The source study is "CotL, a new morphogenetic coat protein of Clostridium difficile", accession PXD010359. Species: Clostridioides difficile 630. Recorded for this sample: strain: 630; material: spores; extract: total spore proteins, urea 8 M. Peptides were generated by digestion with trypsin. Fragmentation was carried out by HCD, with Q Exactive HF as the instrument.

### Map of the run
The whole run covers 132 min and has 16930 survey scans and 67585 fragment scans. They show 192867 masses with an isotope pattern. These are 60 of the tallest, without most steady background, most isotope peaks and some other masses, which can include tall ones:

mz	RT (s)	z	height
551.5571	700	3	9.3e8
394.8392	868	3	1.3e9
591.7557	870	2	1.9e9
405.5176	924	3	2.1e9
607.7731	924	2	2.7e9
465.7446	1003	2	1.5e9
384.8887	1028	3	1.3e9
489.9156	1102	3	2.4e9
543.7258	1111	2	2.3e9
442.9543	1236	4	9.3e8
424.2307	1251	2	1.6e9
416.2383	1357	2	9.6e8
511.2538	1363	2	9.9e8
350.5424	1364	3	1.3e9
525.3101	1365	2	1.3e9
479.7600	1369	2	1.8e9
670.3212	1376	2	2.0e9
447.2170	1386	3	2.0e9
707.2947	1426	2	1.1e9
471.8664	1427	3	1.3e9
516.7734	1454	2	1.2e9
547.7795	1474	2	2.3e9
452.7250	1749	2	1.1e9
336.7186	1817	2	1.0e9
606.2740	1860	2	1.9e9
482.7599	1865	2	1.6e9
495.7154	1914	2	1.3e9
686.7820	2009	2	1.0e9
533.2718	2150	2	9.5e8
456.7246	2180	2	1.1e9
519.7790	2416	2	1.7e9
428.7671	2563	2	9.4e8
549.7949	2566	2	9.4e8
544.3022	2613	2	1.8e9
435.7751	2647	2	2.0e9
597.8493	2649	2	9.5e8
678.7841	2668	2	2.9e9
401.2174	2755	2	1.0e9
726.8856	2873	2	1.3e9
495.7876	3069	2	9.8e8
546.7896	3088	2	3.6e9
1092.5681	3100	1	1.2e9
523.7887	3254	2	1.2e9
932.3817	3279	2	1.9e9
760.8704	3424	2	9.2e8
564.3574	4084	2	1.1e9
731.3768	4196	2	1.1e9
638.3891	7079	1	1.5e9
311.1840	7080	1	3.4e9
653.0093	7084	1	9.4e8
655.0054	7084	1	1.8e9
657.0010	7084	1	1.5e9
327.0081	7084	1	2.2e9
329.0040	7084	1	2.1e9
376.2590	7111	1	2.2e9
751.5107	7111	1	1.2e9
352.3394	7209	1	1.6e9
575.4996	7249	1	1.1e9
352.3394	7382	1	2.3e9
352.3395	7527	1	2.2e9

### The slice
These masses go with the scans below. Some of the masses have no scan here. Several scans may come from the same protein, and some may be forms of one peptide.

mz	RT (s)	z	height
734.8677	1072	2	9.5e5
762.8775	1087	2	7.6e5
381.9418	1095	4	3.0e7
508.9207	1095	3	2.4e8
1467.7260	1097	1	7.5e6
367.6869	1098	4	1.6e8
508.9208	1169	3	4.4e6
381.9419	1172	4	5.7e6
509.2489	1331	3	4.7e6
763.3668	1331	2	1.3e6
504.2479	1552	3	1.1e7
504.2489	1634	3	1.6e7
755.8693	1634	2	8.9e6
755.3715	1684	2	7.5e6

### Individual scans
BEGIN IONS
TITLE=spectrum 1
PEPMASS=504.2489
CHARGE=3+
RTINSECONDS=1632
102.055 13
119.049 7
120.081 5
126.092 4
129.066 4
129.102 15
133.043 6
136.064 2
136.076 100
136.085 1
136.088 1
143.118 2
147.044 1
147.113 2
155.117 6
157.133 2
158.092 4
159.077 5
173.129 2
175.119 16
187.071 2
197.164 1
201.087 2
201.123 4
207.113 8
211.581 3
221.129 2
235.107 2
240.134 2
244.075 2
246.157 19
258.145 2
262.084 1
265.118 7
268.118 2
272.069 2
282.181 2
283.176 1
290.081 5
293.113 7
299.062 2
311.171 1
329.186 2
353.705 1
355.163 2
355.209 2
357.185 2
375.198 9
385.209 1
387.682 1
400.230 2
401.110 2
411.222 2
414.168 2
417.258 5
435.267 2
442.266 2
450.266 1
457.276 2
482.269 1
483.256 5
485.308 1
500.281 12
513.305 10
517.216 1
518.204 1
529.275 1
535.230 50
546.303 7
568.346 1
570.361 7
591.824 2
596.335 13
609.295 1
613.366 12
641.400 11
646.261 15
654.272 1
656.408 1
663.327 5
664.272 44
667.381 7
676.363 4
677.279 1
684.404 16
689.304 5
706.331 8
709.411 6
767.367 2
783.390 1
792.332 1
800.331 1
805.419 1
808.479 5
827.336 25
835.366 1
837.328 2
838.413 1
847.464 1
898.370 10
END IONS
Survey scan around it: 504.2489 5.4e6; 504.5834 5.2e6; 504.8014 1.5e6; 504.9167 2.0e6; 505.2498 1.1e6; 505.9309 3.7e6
Peaks accounted for: [(175.119, "y1+ +R"), (246.157, "y2+ +A"), (375.198, "y3+ +E"), (535.230, "y4+ +C(cam)"), (268.118, "y4++"), (664.272, "y5+ +E"), (827.336, "y6+ +Y"), (414.168, "y6++"), (898.370, "y7+ +A"), (500.281, "b4+"), (613.366, "b5+ +L"), (684.404, "b6+ +A"), (847.464, "b7+ +Y"), (158.092, "y1-NH3+"), (357.185, "y3-H2O+"), (517.216, "y4-H2O+"), (518.204, "y4-NH3+"), (646.261, "y5-H2O+"), (283.176, "b2-NH3+"), (482.269, "b4-H2O+"), (483.256, "b4-NH3+"), (596.335, "b5-NH3+"), (667.381, "b6-NH3+"), (656.408, "a6+"), (201.087, "int. EA"), (207.113, "int. AY-CO"), (235.107, "int. AY"), (262.084, "int. EC(cam)-CO"), (265.118, "int. YE-CO"), (272.069, "int. EC(cam)-H2O"), (290.081, "int. EC(cam)"), (293.113, "int. YE"), (385.209, "int. EALA"), (102.055, "imm E"), (133.043, "imm C(cam)"), (136.076, "imm Y")]
Peptide: KK(carb)EALAYEC(cam)EAR
Conf.: good
Protein: Uncharacterized protein (CD630_15810, Q186D6)

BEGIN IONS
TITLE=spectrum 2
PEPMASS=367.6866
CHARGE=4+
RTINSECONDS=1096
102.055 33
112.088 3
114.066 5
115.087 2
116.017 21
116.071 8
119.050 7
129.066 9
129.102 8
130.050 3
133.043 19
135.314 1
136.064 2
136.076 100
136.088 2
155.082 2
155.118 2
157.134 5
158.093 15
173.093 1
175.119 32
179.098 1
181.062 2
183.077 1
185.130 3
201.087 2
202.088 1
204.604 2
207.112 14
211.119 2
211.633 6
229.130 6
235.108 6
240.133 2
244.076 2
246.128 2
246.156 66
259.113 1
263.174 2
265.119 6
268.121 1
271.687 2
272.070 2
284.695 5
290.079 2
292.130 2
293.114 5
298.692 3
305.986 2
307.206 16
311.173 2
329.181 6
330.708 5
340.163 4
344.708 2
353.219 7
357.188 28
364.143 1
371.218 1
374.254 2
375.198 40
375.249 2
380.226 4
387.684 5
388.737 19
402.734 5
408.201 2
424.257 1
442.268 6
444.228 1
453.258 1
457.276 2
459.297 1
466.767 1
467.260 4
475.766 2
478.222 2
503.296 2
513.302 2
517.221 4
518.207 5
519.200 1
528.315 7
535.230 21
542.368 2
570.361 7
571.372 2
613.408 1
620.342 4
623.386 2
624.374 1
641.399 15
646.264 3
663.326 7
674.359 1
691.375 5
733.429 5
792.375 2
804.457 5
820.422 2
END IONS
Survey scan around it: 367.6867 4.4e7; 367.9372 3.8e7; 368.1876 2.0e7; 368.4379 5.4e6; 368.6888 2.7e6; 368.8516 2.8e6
Compared with scan 1, this peptide measures about 43.01 Da lighter. Shared peaks include that scan's y1+, y2+, y3+, y4+ and y4++. Shifted by that mass: scan 1's b4+ to 457.276, b5+ to 570.361, b6+ to 641.399, b7+ to 804.457.
Peaks accounted for: [(175.119, "y1+ +R"), (246.156, "y2+ +A"), (375.198, "y3+ +E"), (535.230, "y4+ +C(cam)"), (268.121, "y4++"), (129.102, "b2++ +KK"), (457.276, "b4+ +EA"), (570.361, "b5+ +L"), (641.399, "b6+ +A"), (804.457, "b7+ +Y"), (402.734, "b7++"), (467.260, "b8++ +E"), (408.201, "b10+++ +C(cam)E"), (158.093, "y1-NH3+"), (229.130, "y2-NH3+"), (357.188, "y3-H2O+"), (179.098, "y3-H2O++"), (517.221, "y4-H2O+"), (518.207, "y4-NH3+"), (259.113, "y4-H2O++"), (646.264, "y5-H2O+"), (623.386, "b6-H2O+"), (624.374, "b6-NH3+"), (542.368, "a5+"), (613.408, "a6+"), (157.134, "int. AL-CO"), (173.093, "int. EA-CO"), (183.077, "int. EA-H2O"), (185.130, "int. AL"), (201.087, "int. EA"), (207.112, "int. AY-CO"), (235.108, "int. AY"), (265.119, "int. YE-CO"), (272.070, "int. EC(cam)-H2O"), (290.079, "int. EC(cam)"), (293.114, "int. YE"), (311.173, "int. KEA-H2O"), (329.181, "int. KEA"), (442.268, "int. KEAL"), (102.055, "imm E"), (112.088, "imm R-NH3"), (133.043, "imm C(cam)"), (136.076, "imm Y")]
Peptide: KKEALAYEC(cam)EAR
Conf.: firm
Protein: Uncharacterized protein (CD630_15810, Q186D6)

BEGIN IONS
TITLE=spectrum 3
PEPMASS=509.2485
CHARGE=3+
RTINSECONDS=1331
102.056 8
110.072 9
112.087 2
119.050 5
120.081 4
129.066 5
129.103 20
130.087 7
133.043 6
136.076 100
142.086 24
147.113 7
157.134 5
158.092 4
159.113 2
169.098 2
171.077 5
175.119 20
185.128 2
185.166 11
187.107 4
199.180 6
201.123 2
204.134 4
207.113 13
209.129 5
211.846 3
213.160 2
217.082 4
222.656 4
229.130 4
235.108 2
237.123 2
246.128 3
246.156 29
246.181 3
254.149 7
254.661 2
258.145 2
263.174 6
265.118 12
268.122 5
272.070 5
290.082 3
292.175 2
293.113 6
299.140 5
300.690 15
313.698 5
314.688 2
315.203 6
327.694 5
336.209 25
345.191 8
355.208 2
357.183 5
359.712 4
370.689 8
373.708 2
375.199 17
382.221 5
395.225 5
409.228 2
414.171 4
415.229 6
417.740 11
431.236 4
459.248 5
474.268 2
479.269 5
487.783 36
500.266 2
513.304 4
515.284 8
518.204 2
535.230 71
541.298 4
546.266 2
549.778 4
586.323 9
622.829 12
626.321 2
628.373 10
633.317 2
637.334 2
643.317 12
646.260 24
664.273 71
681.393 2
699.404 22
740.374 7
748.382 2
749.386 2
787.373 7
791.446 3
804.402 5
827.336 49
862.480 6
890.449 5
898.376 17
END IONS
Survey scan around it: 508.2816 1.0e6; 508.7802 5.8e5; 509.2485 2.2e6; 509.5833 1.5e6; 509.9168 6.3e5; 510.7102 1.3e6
Peaks accounted for: [(175.119, "y1+ +R"), (246.156, "y2+ +A"), (375.199, "y3+ +E"), (535.230, "y4+ +C(cam)"), (268.122, "y4++"), (664.273, "y5+ +E"), (827.336, "y6+ +Y"), (414.171, "y6++"), (898.376, "y7+ +A"), (315.203, "b2+ +K(cm)K"), (515.284, "b4+ +EA"), (258.145, "b4++"), (628.373, "b5+ +L"), (314.688, "b5++"), (699.404, "b6+ +A"), (158.092, "y1-NH3+"), (229.130, "y2-NH3+"), (518.204, "y4-NH3+"), (646.260, "y5-H2O+"), (681.393, "b6-H2O+"), (159.113, "a1+"), (157.134, "int. AL-CO"), (185.128, "int. AL"), (207.113, "int. AY-CO"), (235.108, "int. AY"), (265.118, "int. YE-CO"), (272.070, "int. EC(cam)-H2O"), (290.082, "int. EC(cam)"), (293.113, "int. YE"), (102.056, "imm E"), (112.087, "imm R-NH3"), (133.043, "imm C(cam)"), (136.076, "imm Y")]
Peptide: K(cm)KEALAYEC(cam)EAR
Conf.: speculative
Runners-up: KK(cm)EALAYEC(cam)EAR, speculative
Protein: Uncharacterized protein (CD630_15810, Q186D6), if the peptide is right

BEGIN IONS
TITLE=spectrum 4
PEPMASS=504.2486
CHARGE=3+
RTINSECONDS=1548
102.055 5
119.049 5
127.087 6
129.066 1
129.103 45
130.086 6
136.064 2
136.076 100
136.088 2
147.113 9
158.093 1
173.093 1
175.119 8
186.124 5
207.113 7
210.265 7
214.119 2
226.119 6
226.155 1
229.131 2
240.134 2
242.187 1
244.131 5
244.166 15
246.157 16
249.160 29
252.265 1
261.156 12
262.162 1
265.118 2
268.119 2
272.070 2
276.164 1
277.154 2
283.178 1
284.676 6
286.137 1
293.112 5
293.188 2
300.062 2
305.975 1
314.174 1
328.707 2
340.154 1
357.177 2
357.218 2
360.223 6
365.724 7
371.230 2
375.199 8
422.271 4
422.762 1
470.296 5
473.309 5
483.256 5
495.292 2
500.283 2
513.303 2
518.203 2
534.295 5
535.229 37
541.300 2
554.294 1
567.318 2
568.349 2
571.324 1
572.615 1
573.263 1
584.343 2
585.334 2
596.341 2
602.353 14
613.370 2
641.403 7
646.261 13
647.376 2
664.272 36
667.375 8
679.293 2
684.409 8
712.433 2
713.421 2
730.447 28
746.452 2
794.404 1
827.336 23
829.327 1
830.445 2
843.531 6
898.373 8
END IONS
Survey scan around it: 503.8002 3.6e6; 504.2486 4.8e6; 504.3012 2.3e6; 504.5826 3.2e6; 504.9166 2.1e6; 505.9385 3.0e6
Same precursor as scan 1. The peaks in common include scan 1's y1+, y2+, y3+, y4+, y4++, y5+, y6+ and y7+.
Peaks accounted for: [(175.119, "y1+ +R"), (246.157, "y2+ +A"), (375.199, "y3+ +E"), (535.229, "y4+ +C(cam)"), (268.119, "y4++"), (664.272, "y5+ +E"), (827.336, "y6+ +Y"), (898.373, "y7+ +A"), (500.283, "b4+"), (613.370, "b5+ +L"), (684.409, "b6+ +A"), (158.093, "y1-NH3+"), (229.131, "y2-NH3+"), (518.203, "y4-NH3+"), (646.261, "y5-H2O+"), (283.178, "b2-NH3+"), (483.256, "b4-NH3+"), (596.341, "b5-NH3+"), (667.375, "b6-NH3+"), (830.445, "b7-NH3+"), (265.118, "int. YE-CO"), (293.112, "int. YE"), (102.055, "imm E"), (136.076, "imm Y")]
Peptide: KK(carb)EALAYEC(cam)EAR
Conf.: fair
Runners-up: (carb)-KKEALAYEC(cam)EAR, speculative
Protein: Uncharacterized protein (CD630_15810, Q186D6)

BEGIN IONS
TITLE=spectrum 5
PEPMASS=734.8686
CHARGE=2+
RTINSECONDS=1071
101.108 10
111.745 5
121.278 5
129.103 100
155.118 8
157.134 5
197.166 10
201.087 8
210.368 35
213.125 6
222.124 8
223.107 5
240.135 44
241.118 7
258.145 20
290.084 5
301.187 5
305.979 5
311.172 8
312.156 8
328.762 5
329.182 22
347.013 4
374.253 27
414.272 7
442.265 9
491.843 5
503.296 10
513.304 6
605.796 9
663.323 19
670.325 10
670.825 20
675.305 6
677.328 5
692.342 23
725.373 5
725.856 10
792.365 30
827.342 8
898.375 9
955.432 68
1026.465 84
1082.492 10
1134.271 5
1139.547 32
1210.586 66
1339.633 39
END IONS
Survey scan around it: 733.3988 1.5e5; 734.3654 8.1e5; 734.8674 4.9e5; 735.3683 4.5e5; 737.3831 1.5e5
Peaks accounted for: [(374.253, "y3+ +ARK"), (503.296, "y4+ +E"), (663.323, "y5+ +C(cam)"), (792.365, "y6+ +E"), (955.432, "y7+ +Y"), (1026.465, "y8+ +A"), (1139.547, "y9+ +L"), (1210.586, "y10+ +A"), (605.796, "y10++"), (1339.633, "y11+ +E"), (670.325, "y11++"), (258.145, "b2+ +KE"), (329.182, "b3+ +A"), (442.265, "b4+ +L"), (513.304, "b5+ +A"), (129.103, "y1-H2O+"), (240.135, "b2-H2O+"), (241.118, "b2-NH3+"), (311.172, "b3-H2O+"), (312.156, "b3-NH3+"), (101.108, "a1+"), (301.187, "a3+"), (414.272, "a4+"), (725.373, "p-H2O++"), (725.856, "p-NH3++"), (201.087, "int. EA"), (670.825, "y11++ isotope")]
Peptide: KEALAYEC(cam)EARK as its M+1 isotope
Conf.: firm
Protein: Uncharacterized protein (CD630_15810, Q186D6)

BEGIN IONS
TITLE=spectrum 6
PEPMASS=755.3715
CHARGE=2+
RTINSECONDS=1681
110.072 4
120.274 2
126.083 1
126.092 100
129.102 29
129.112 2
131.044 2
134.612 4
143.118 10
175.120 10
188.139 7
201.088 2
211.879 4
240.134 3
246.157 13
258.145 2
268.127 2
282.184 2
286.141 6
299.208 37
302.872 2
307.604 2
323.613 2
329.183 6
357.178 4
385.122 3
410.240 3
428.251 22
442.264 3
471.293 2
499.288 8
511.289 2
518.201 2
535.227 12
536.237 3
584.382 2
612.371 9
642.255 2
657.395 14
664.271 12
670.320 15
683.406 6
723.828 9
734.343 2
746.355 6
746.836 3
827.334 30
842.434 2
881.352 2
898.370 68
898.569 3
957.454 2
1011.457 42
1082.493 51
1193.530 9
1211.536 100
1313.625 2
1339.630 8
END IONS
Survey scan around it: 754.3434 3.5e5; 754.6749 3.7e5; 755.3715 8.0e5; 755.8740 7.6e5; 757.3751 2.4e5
Peaks accounted for: [(175.120, "y1+ +R"), (246.157, "y2+ +A"), (535.227, "y4+ +C(cam)E"), (664.271, "y5+ +E"), (827.334, "y6+ +Y"), (898.370, "y7+ +A"), (1011.457, "y8+ +L"), (1082.493, "y9+ +A"), (1211.536, "y10+ +E"), (1339.630, "y11+ +K"), (670.320, "y11++"), (299.208, "b2+ +K(ac)K"), (428.251, "b3+ +E"), (499.288, "b4+ +A"), (612.371, "b5+ +L"), (683.406, "b6+ +A"), (518.201, "y4-NH3+"), (881.352, "y7-NH3+"), (1193.530, "y10-H2O+"), (282.184, "b2-NH3+"), (410.240, "b3-H2O+"), (143.118, "a1+"), (471.293, "a4+"), (201.088, "int. EA"), (240.134, "int. KE-H2O"), (258.145, "int. KE"), (329.183, "int. KEA"), (442.264, "int. KEAL"), (126.092, "imm K(ac)-NH3"), (129.112, "imm R")]
Peptide: K(ac)KEALAYEC(cam)EAR
Conf.: tentative
Runners-up: (ac)-KKEALAYEC(cam)EAR, tentative
Protein: Uncharacterized protein (CD630_15810, Q186D6)

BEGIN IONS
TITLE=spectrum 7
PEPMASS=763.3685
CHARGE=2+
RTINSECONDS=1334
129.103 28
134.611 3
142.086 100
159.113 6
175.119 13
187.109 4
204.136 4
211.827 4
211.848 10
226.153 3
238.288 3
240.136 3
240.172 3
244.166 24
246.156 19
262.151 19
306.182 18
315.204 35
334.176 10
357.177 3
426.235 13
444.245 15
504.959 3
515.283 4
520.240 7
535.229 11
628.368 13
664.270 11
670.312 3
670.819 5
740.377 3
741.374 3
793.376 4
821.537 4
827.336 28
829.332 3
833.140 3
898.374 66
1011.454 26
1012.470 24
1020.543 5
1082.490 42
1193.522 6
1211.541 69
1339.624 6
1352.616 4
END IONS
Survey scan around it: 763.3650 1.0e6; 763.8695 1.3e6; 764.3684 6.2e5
Against scan 2, this peptide measures about 58.01 Da heavier. Recurring here: that scan's y1+, y2+ and y4+. Moved by the same mass: that scan's b4+ to 515.283, b5+ to 628.368.
Peaks accounted for: [(175.119, "y1+ +R"), (246.156, "y2+ +A"), (535.229, "y4+ +C(cam)E"), (664.270, "y5+ +E"), (827.336, "y6+ +Y"), (898.374, "y7+ +A"), (1011.454, "y8+ +L"), (1082.490, "y9+ +A"), (1211.541, "y10+ +E"), (1339.624, "y11+ +K"), (670.312, "y11++"), (315.204, "b2+ +K(cm)K"), (444.245, "b3+ +E"), (515.283, "b4+ +A"), (628.368, "b5+ +L"), (1193.522, "y10-H2O+"), (426.235, "b3-H2O+"), (159.113, "a1+"), (670.819, "y11++ isotope")]
Peptide: K(cm)KEALAYEC(cam)EAR
Conf.: fair
Runners-up: (cm)-KKEALAYEC(cam)EAR, speculative
Protein: Uncharacterized protein (CD630_15810, Q186D6), if the peptide is right

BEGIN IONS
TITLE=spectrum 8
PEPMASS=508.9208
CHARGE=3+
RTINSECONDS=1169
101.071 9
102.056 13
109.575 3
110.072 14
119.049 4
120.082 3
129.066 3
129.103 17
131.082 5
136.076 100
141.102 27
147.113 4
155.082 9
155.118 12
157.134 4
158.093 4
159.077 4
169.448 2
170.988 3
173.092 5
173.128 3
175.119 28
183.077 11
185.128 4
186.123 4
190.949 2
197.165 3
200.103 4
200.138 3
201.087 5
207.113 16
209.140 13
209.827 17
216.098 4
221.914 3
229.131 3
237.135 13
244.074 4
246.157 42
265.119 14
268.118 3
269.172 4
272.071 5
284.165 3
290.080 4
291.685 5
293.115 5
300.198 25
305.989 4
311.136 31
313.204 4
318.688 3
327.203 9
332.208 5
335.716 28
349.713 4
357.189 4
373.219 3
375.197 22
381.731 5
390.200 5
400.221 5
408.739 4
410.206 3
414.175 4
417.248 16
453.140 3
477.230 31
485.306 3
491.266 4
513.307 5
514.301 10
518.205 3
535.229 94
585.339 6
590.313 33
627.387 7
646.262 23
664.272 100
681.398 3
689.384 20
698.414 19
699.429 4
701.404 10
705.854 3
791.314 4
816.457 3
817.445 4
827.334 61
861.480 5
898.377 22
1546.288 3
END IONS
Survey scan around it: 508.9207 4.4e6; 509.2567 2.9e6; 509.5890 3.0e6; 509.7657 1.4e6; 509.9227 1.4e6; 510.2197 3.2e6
Peaks accounted for: [(175.119, "y1+ +R"), (246.157, "y2+ +A"), (375.197, "y3+ +E"), (535.229, "y4+ +C(cam)"), (268.118, "y4++"), (664.272, "y5+ +E"), (827.334, "y6+ +Y"), (414.175, "y6++"), (898.377, "y7+ +A"), (186.123, "b1+ +(cam)-K"), (514.301, "b4+ +KEA"), (627.387, "b5+ +L"), (698.414, "b6+ +A"), (349.713, "b6++"), (861.480, "b7+ +Y"), (158.093, "y1-NH3+"), (229.131, "y2-NH3+"), (357.189, "y3-H2O+"), (518.205, "y4-NH3+"), (646.262, "y5-H2O+"), (681.398, "b6-NH3+"), (157.134, "int. AL-CO"), (173.092, "int. EA-CO"), (183.077, "int. EA-H2O"), (185.128, "int. AL"), (201.087, "int. EA"), (265.119, "int. YE-CO"), (272.071, "int. EC(cam)-H2O"), (290.080, "int. EC(cam)"), (293.115, "int. YE"), (453.140, "int. YEC(cam)"), (102.056, "imm E"), (136.076, "imm Y")]
Peptide: (cam)-KKEALAYEC(cam)EAR
Conf.: speculative
Runners-up: KK(cam)EALAYEC(cam)EAR, speculative; K(cam)KEALAYEC(cam)EAR, speculative; KKE(cam)ALAYEC(cam)EAR, speculative
Protein: Uncharacterized protein (CD630_15810, Q186D6), if the peptide is right

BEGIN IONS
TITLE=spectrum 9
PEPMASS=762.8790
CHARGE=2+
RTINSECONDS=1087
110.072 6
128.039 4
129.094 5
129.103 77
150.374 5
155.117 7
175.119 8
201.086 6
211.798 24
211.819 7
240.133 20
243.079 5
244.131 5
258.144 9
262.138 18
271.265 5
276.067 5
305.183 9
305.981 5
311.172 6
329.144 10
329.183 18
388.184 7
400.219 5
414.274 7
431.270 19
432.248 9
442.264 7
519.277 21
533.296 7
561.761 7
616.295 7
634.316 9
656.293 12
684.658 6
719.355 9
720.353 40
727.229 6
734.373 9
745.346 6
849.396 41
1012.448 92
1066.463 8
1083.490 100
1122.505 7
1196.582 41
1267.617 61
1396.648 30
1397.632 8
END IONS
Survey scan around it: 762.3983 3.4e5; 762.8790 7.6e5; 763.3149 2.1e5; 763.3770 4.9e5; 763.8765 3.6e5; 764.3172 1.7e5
Peaks accounted for: [(431.270, "y3+ +ARK(cam)"), (720.353, "y5+ +C(cam)E"), (849.396, "y6+ +E"), (1012.448, "y7+ +Y"), (1083.490, "y8+ +A"), (1196.582, "y9+ +L"), (1267.617, "y10+ +A"), (634.316, "y10++"), (1396.648, "y11+ +E"), (258.144, "b2+ +KE"), (329.183, "b3+ +A"), (442.264, "b4+ +L"), (1066.463, "y8-NH3+"), (240.133, "b2-H2O+"), (311.172, "b3-H2O+"), (414.274, "a4+"), (201.086, "int. EA")]
Peptide: KEALAYEC(cam)EARK(cam)
Conf.: tentative
Runners-up: KEALAYEC(cam)E(cam)ARK, speculative
Protein: Uncharacterized protein (CD630_15810, Q186D6), if the peptide is right

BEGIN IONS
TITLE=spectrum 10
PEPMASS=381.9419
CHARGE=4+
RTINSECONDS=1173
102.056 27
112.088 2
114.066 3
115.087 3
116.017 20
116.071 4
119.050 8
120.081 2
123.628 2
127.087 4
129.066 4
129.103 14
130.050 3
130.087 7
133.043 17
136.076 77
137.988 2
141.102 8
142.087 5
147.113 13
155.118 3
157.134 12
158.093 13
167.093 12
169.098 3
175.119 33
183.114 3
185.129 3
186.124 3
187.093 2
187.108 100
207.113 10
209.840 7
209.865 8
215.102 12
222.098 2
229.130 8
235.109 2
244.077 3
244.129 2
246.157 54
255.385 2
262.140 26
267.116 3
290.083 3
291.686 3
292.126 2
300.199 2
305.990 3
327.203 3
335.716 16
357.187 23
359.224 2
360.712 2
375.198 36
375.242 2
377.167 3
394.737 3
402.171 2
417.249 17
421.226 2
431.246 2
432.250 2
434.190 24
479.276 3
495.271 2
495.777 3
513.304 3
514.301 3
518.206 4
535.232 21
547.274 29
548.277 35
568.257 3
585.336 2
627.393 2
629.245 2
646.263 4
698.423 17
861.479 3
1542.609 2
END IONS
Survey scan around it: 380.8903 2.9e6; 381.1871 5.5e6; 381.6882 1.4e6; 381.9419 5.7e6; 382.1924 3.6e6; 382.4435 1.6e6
Relative to scan 2, this peptide measures about 57.02 Da heavier. The peaks in common include scan 2's y1+, y2+, y3+ and y4+. Moved by the same mass, divided by the ion's charge: that scan's b4+ to 514.301, b6+ to 698.423, b7+ to 861.479, b7++ to 431.246.
Peaks accounted for: [(175.119, "y1+ +R"), (246.157, "y2+ +A"), (375.198, "y3+ +E"), (535.232, "y4+ +C(cam)"), (186.124, "b1+ +(cam)-K"), (514.301, "b4+ +KEA"), (698.423, "b6+ +LA"), (861.479, "b7+ +Y"), (431.246, "b7++"), (158.093, "y1-NH3+"), (229.130, "y2-NH3+"), (357.187, "y3-H2O+"), (518.206, "y4-NH3+"), (646.263, "y5-H2O+"), (102.056, "imm E"), (112.088, "imm R-NH3"), (133.043, "imm C(cam)"), (136.076, "imm Y")]
Peptide: (cam)-KKEALAYEC(cam)EAR
Conf.: tentative
Runners-up: K(cam)KEALAYEC(cam)EAR, speculative; KK(cam)EALAYEC(cam)EAR, speculative
Protein: Uncharacterized protein (CD630_15810, Q186D6), if the peptide is right

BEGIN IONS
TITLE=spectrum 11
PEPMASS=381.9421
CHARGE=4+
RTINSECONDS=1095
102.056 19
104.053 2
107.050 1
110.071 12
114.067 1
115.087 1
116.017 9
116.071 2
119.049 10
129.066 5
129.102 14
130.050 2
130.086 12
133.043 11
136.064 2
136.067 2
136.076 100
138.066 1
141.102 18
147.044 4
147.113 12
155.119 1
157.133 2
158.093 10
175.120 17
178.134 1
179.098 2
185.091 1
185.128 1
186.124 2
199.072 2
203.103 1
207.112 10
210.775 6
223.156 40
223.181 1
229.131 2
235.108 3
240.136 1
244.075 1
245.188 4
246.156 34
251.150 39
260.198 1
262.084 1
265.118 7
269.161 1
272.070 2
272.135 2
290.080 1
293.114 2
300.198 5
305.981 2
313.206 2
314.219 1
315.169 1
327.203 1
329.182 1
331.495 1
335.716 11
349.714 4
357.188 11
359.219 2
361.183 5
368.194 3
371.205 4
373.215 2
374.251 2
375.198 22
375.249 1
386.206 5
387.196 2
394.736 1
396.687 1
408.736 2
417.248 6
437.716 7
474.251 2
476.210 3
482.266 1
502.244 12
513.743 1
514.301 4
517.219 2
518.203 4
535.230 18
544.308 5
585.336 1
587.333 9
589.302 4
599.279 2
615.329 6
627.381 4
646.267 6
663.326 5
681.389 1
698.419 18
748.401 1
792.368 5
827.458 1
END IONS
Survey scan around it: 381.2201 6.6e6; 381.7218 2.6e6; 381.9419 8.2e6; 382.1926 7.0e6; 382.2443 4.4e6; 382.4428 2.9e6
Peaks accounted for: [(175.120, "y1+ +R"), (246.156, "y2+ +A"), (375.198, "y3+ +E"), (535.230, "y4+ +C(cam)"), (314.219, "b2+ +KK(cam)"), (514.301, "b4+ +EA"), (627.381, "b5+ +L"), (698.419, "b6+ +A"), (349.714, "b6++"), (158.093, "y1-NH3+"), (229.131, "y2-NH3+"), (357.188, "y3-H2O+"), (179.098, "y3-H2O++"), (517.219, "y4-H2O+"), (518.203, "y4-NH3+"), (646.267, "y5-H2O+"), (681.389, "b6-NH3+"), (368.194, "int. K(cam)EA-H2O"), (386.206, "int. K(cam)EA"), (102.056, "imm E"), (133.043, "imm C(cam)"), (136.076, "imm Y")]
Peptide: KK(cam)EALAYEC(cam)EAR
Conf.: tentative
Runners-up: (cam)-KKEALAYEC(cam)EAR, speculative; K(cam)KEALAYEC(cam)EAR, speculative
Protein: Uncharacterized protein (CD630_15810, Q186D6), if the peptide is right

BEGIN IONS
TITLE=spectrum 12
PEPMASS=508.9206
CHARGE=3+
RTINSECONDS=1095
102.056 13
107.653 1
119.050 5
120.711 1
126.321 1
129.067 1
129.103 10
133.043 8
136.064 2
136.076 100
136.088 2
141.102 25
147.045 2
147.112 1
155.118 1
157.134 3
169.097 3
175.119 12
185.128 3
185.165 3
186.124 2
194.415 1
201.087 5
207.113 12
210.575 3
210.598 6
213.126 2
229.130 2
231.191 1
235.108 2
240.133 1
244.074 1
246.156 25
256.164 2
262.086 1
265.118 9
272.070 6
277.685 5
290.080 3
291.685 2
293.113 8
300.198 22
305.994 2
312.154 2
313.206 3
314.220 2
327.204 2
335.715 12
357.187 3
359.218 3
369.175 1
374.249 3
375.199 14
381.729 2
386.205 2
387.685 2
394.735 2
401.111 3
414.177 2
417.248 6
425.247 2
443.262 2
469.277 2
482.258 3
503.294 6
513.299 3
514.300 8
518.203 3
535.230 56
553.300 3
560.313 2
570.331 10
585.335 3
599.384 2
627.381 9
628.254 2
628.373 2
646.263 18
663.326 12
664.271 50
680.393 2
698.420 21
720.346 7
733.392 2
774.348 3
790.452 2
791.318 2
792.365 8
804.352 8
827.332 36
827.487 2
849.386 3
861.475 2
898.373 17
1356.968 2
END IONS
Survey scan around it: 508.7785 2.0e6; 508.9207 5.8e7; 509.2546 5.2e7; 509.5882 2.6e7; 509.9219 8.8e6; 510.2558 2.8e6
Compared with scan 2, the neutral mass is about 57.02 Da heavier. Recurring here: scan 2's y1+, y2+, y3+ and y4+. Shifted by that mass: scan 2's b4+ to 514.300, b5+ to 627.381, b6+ to 698.420.
Peaks accounted for: [(175.119, "y1+ +R"), (246.156, "y2+ +A"), (375.199, "y3+ +E"), (535.230, "y4+ +C(cam)"), (664.271, "y5+ +E"), (827.332, "y6+ +Y"), (898.373, "y7+ +A"), (186.124, "b1+ +(cam)-K"), (314.220, "b2+ +K"), (443.262, "b3+ +E"), (514.300, "b4+ +A"), (627.381, "b5+ +L"), (698.420, "b6+ +A"), (229.130, "y2-NH3+"), (357.187, "y3-H2O+"), (518.203, "y4-NH3+"), (646.263, "y5-H2O+"), (425.247, "b3-H2O+"), (599.384, "a5+"), (157.134, "int. AL-CO"), (185.128, "int. AL"), (201.087, "int. EA"), (207.113, "int. AY-CO"), (235.108, "int. AY"), (256.164, "int. ALA"), (262.086, "int. EC(cam)-CO"), (265.118, "int. YE-CO"), (272.070, "int. EC(cam)-H2O"), (290.080, "int. EC(cam)"), (293.113, "int. YE"), (102.056, "imm E"), (133.043, "imm C(cam)"), (136.076, "imm Y")]
Peptide: (cam)-KKEALAYEC(cam)EAR
Conf.: tentative
Runners-up: K(cam)KEALAYEC(cam)EAR, speculative; KK(cam)EALAYEC(cam)EAR, speculative
Protein: Uncharacterized protein (CD630_15810, Q186D6)

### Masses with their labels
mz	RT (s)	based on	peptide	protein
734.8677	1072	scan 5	KEALAYEC(cam)EARK as its M+1 isotope	Uncharacterized protein (Q186D6)
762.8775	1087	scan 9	KEALAYEC(cam)EARK(cam) (uncertain)	Uncharacterized protein (Q186D6), if the peptide is right
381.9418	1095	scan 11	KK(cam)EALAYEC(cam)EAR (only a guess)	Uncharacterized protein (Q186D6), if the peptide is right
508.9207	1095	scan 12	(cam)-KKEALAYEC(cam)EAR (site uncertain)	Uncharacterized protein (Q186D6)
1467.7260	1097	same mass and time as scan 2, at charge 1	KKEALAYEC(cam)EAR	Uncharacterized protein (Q186D6)
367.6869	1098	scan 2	KKEALAYEC(cam)EAR	Uncharacterized protein (Q186D6)
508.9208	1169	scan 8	(cam)-KKEALAYEC(cam)EAR (only a guess)	Uncharacterized protein (Q186D6), if the peptide is right
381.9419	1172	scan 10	(cam)-KKEALAYEC(cam)EAR (uncertain)	Uncharacterized protein (Q186D6), if the peptide is right
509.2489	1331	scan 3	K(cm)KEALAYEC(cam)EAR (only a guess)	Uncharacterized protein (Q186D6), if the peptide is right
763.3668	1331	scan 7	K(cm)KEALAYEC(cam)EAR (uncertain)	Uncharacterized protein (Q186D6), if the peptide is right
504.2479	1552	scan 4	KK(carb)EALAYEC(cam)EAR (site uncertain)	Uncharacterized protein (Q186D6)
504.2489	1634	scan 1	KK(carb)EALAYEC(cam)EAR	Uncharacterized protein (Q186D6)
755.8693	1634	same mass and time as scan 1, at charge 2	KK(carb)EALAYEC(cam)EAR	Uncharacterized protein (Q186D6)
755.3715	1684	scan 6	K(ac)KEALAYEC(cam)EAR (site uncertain)	Uncharacterized protein (Q186D6)

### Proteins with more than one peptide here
- Scans 1, 2, 4, 5, 6 and 12: 2 peptides of Uncharacterized protein (CD630_15810, Q186D6). These scans cover residues 83-95 of its 160 residues. Scans 3, 7, 8, 9, 10 and 11 may belong here too.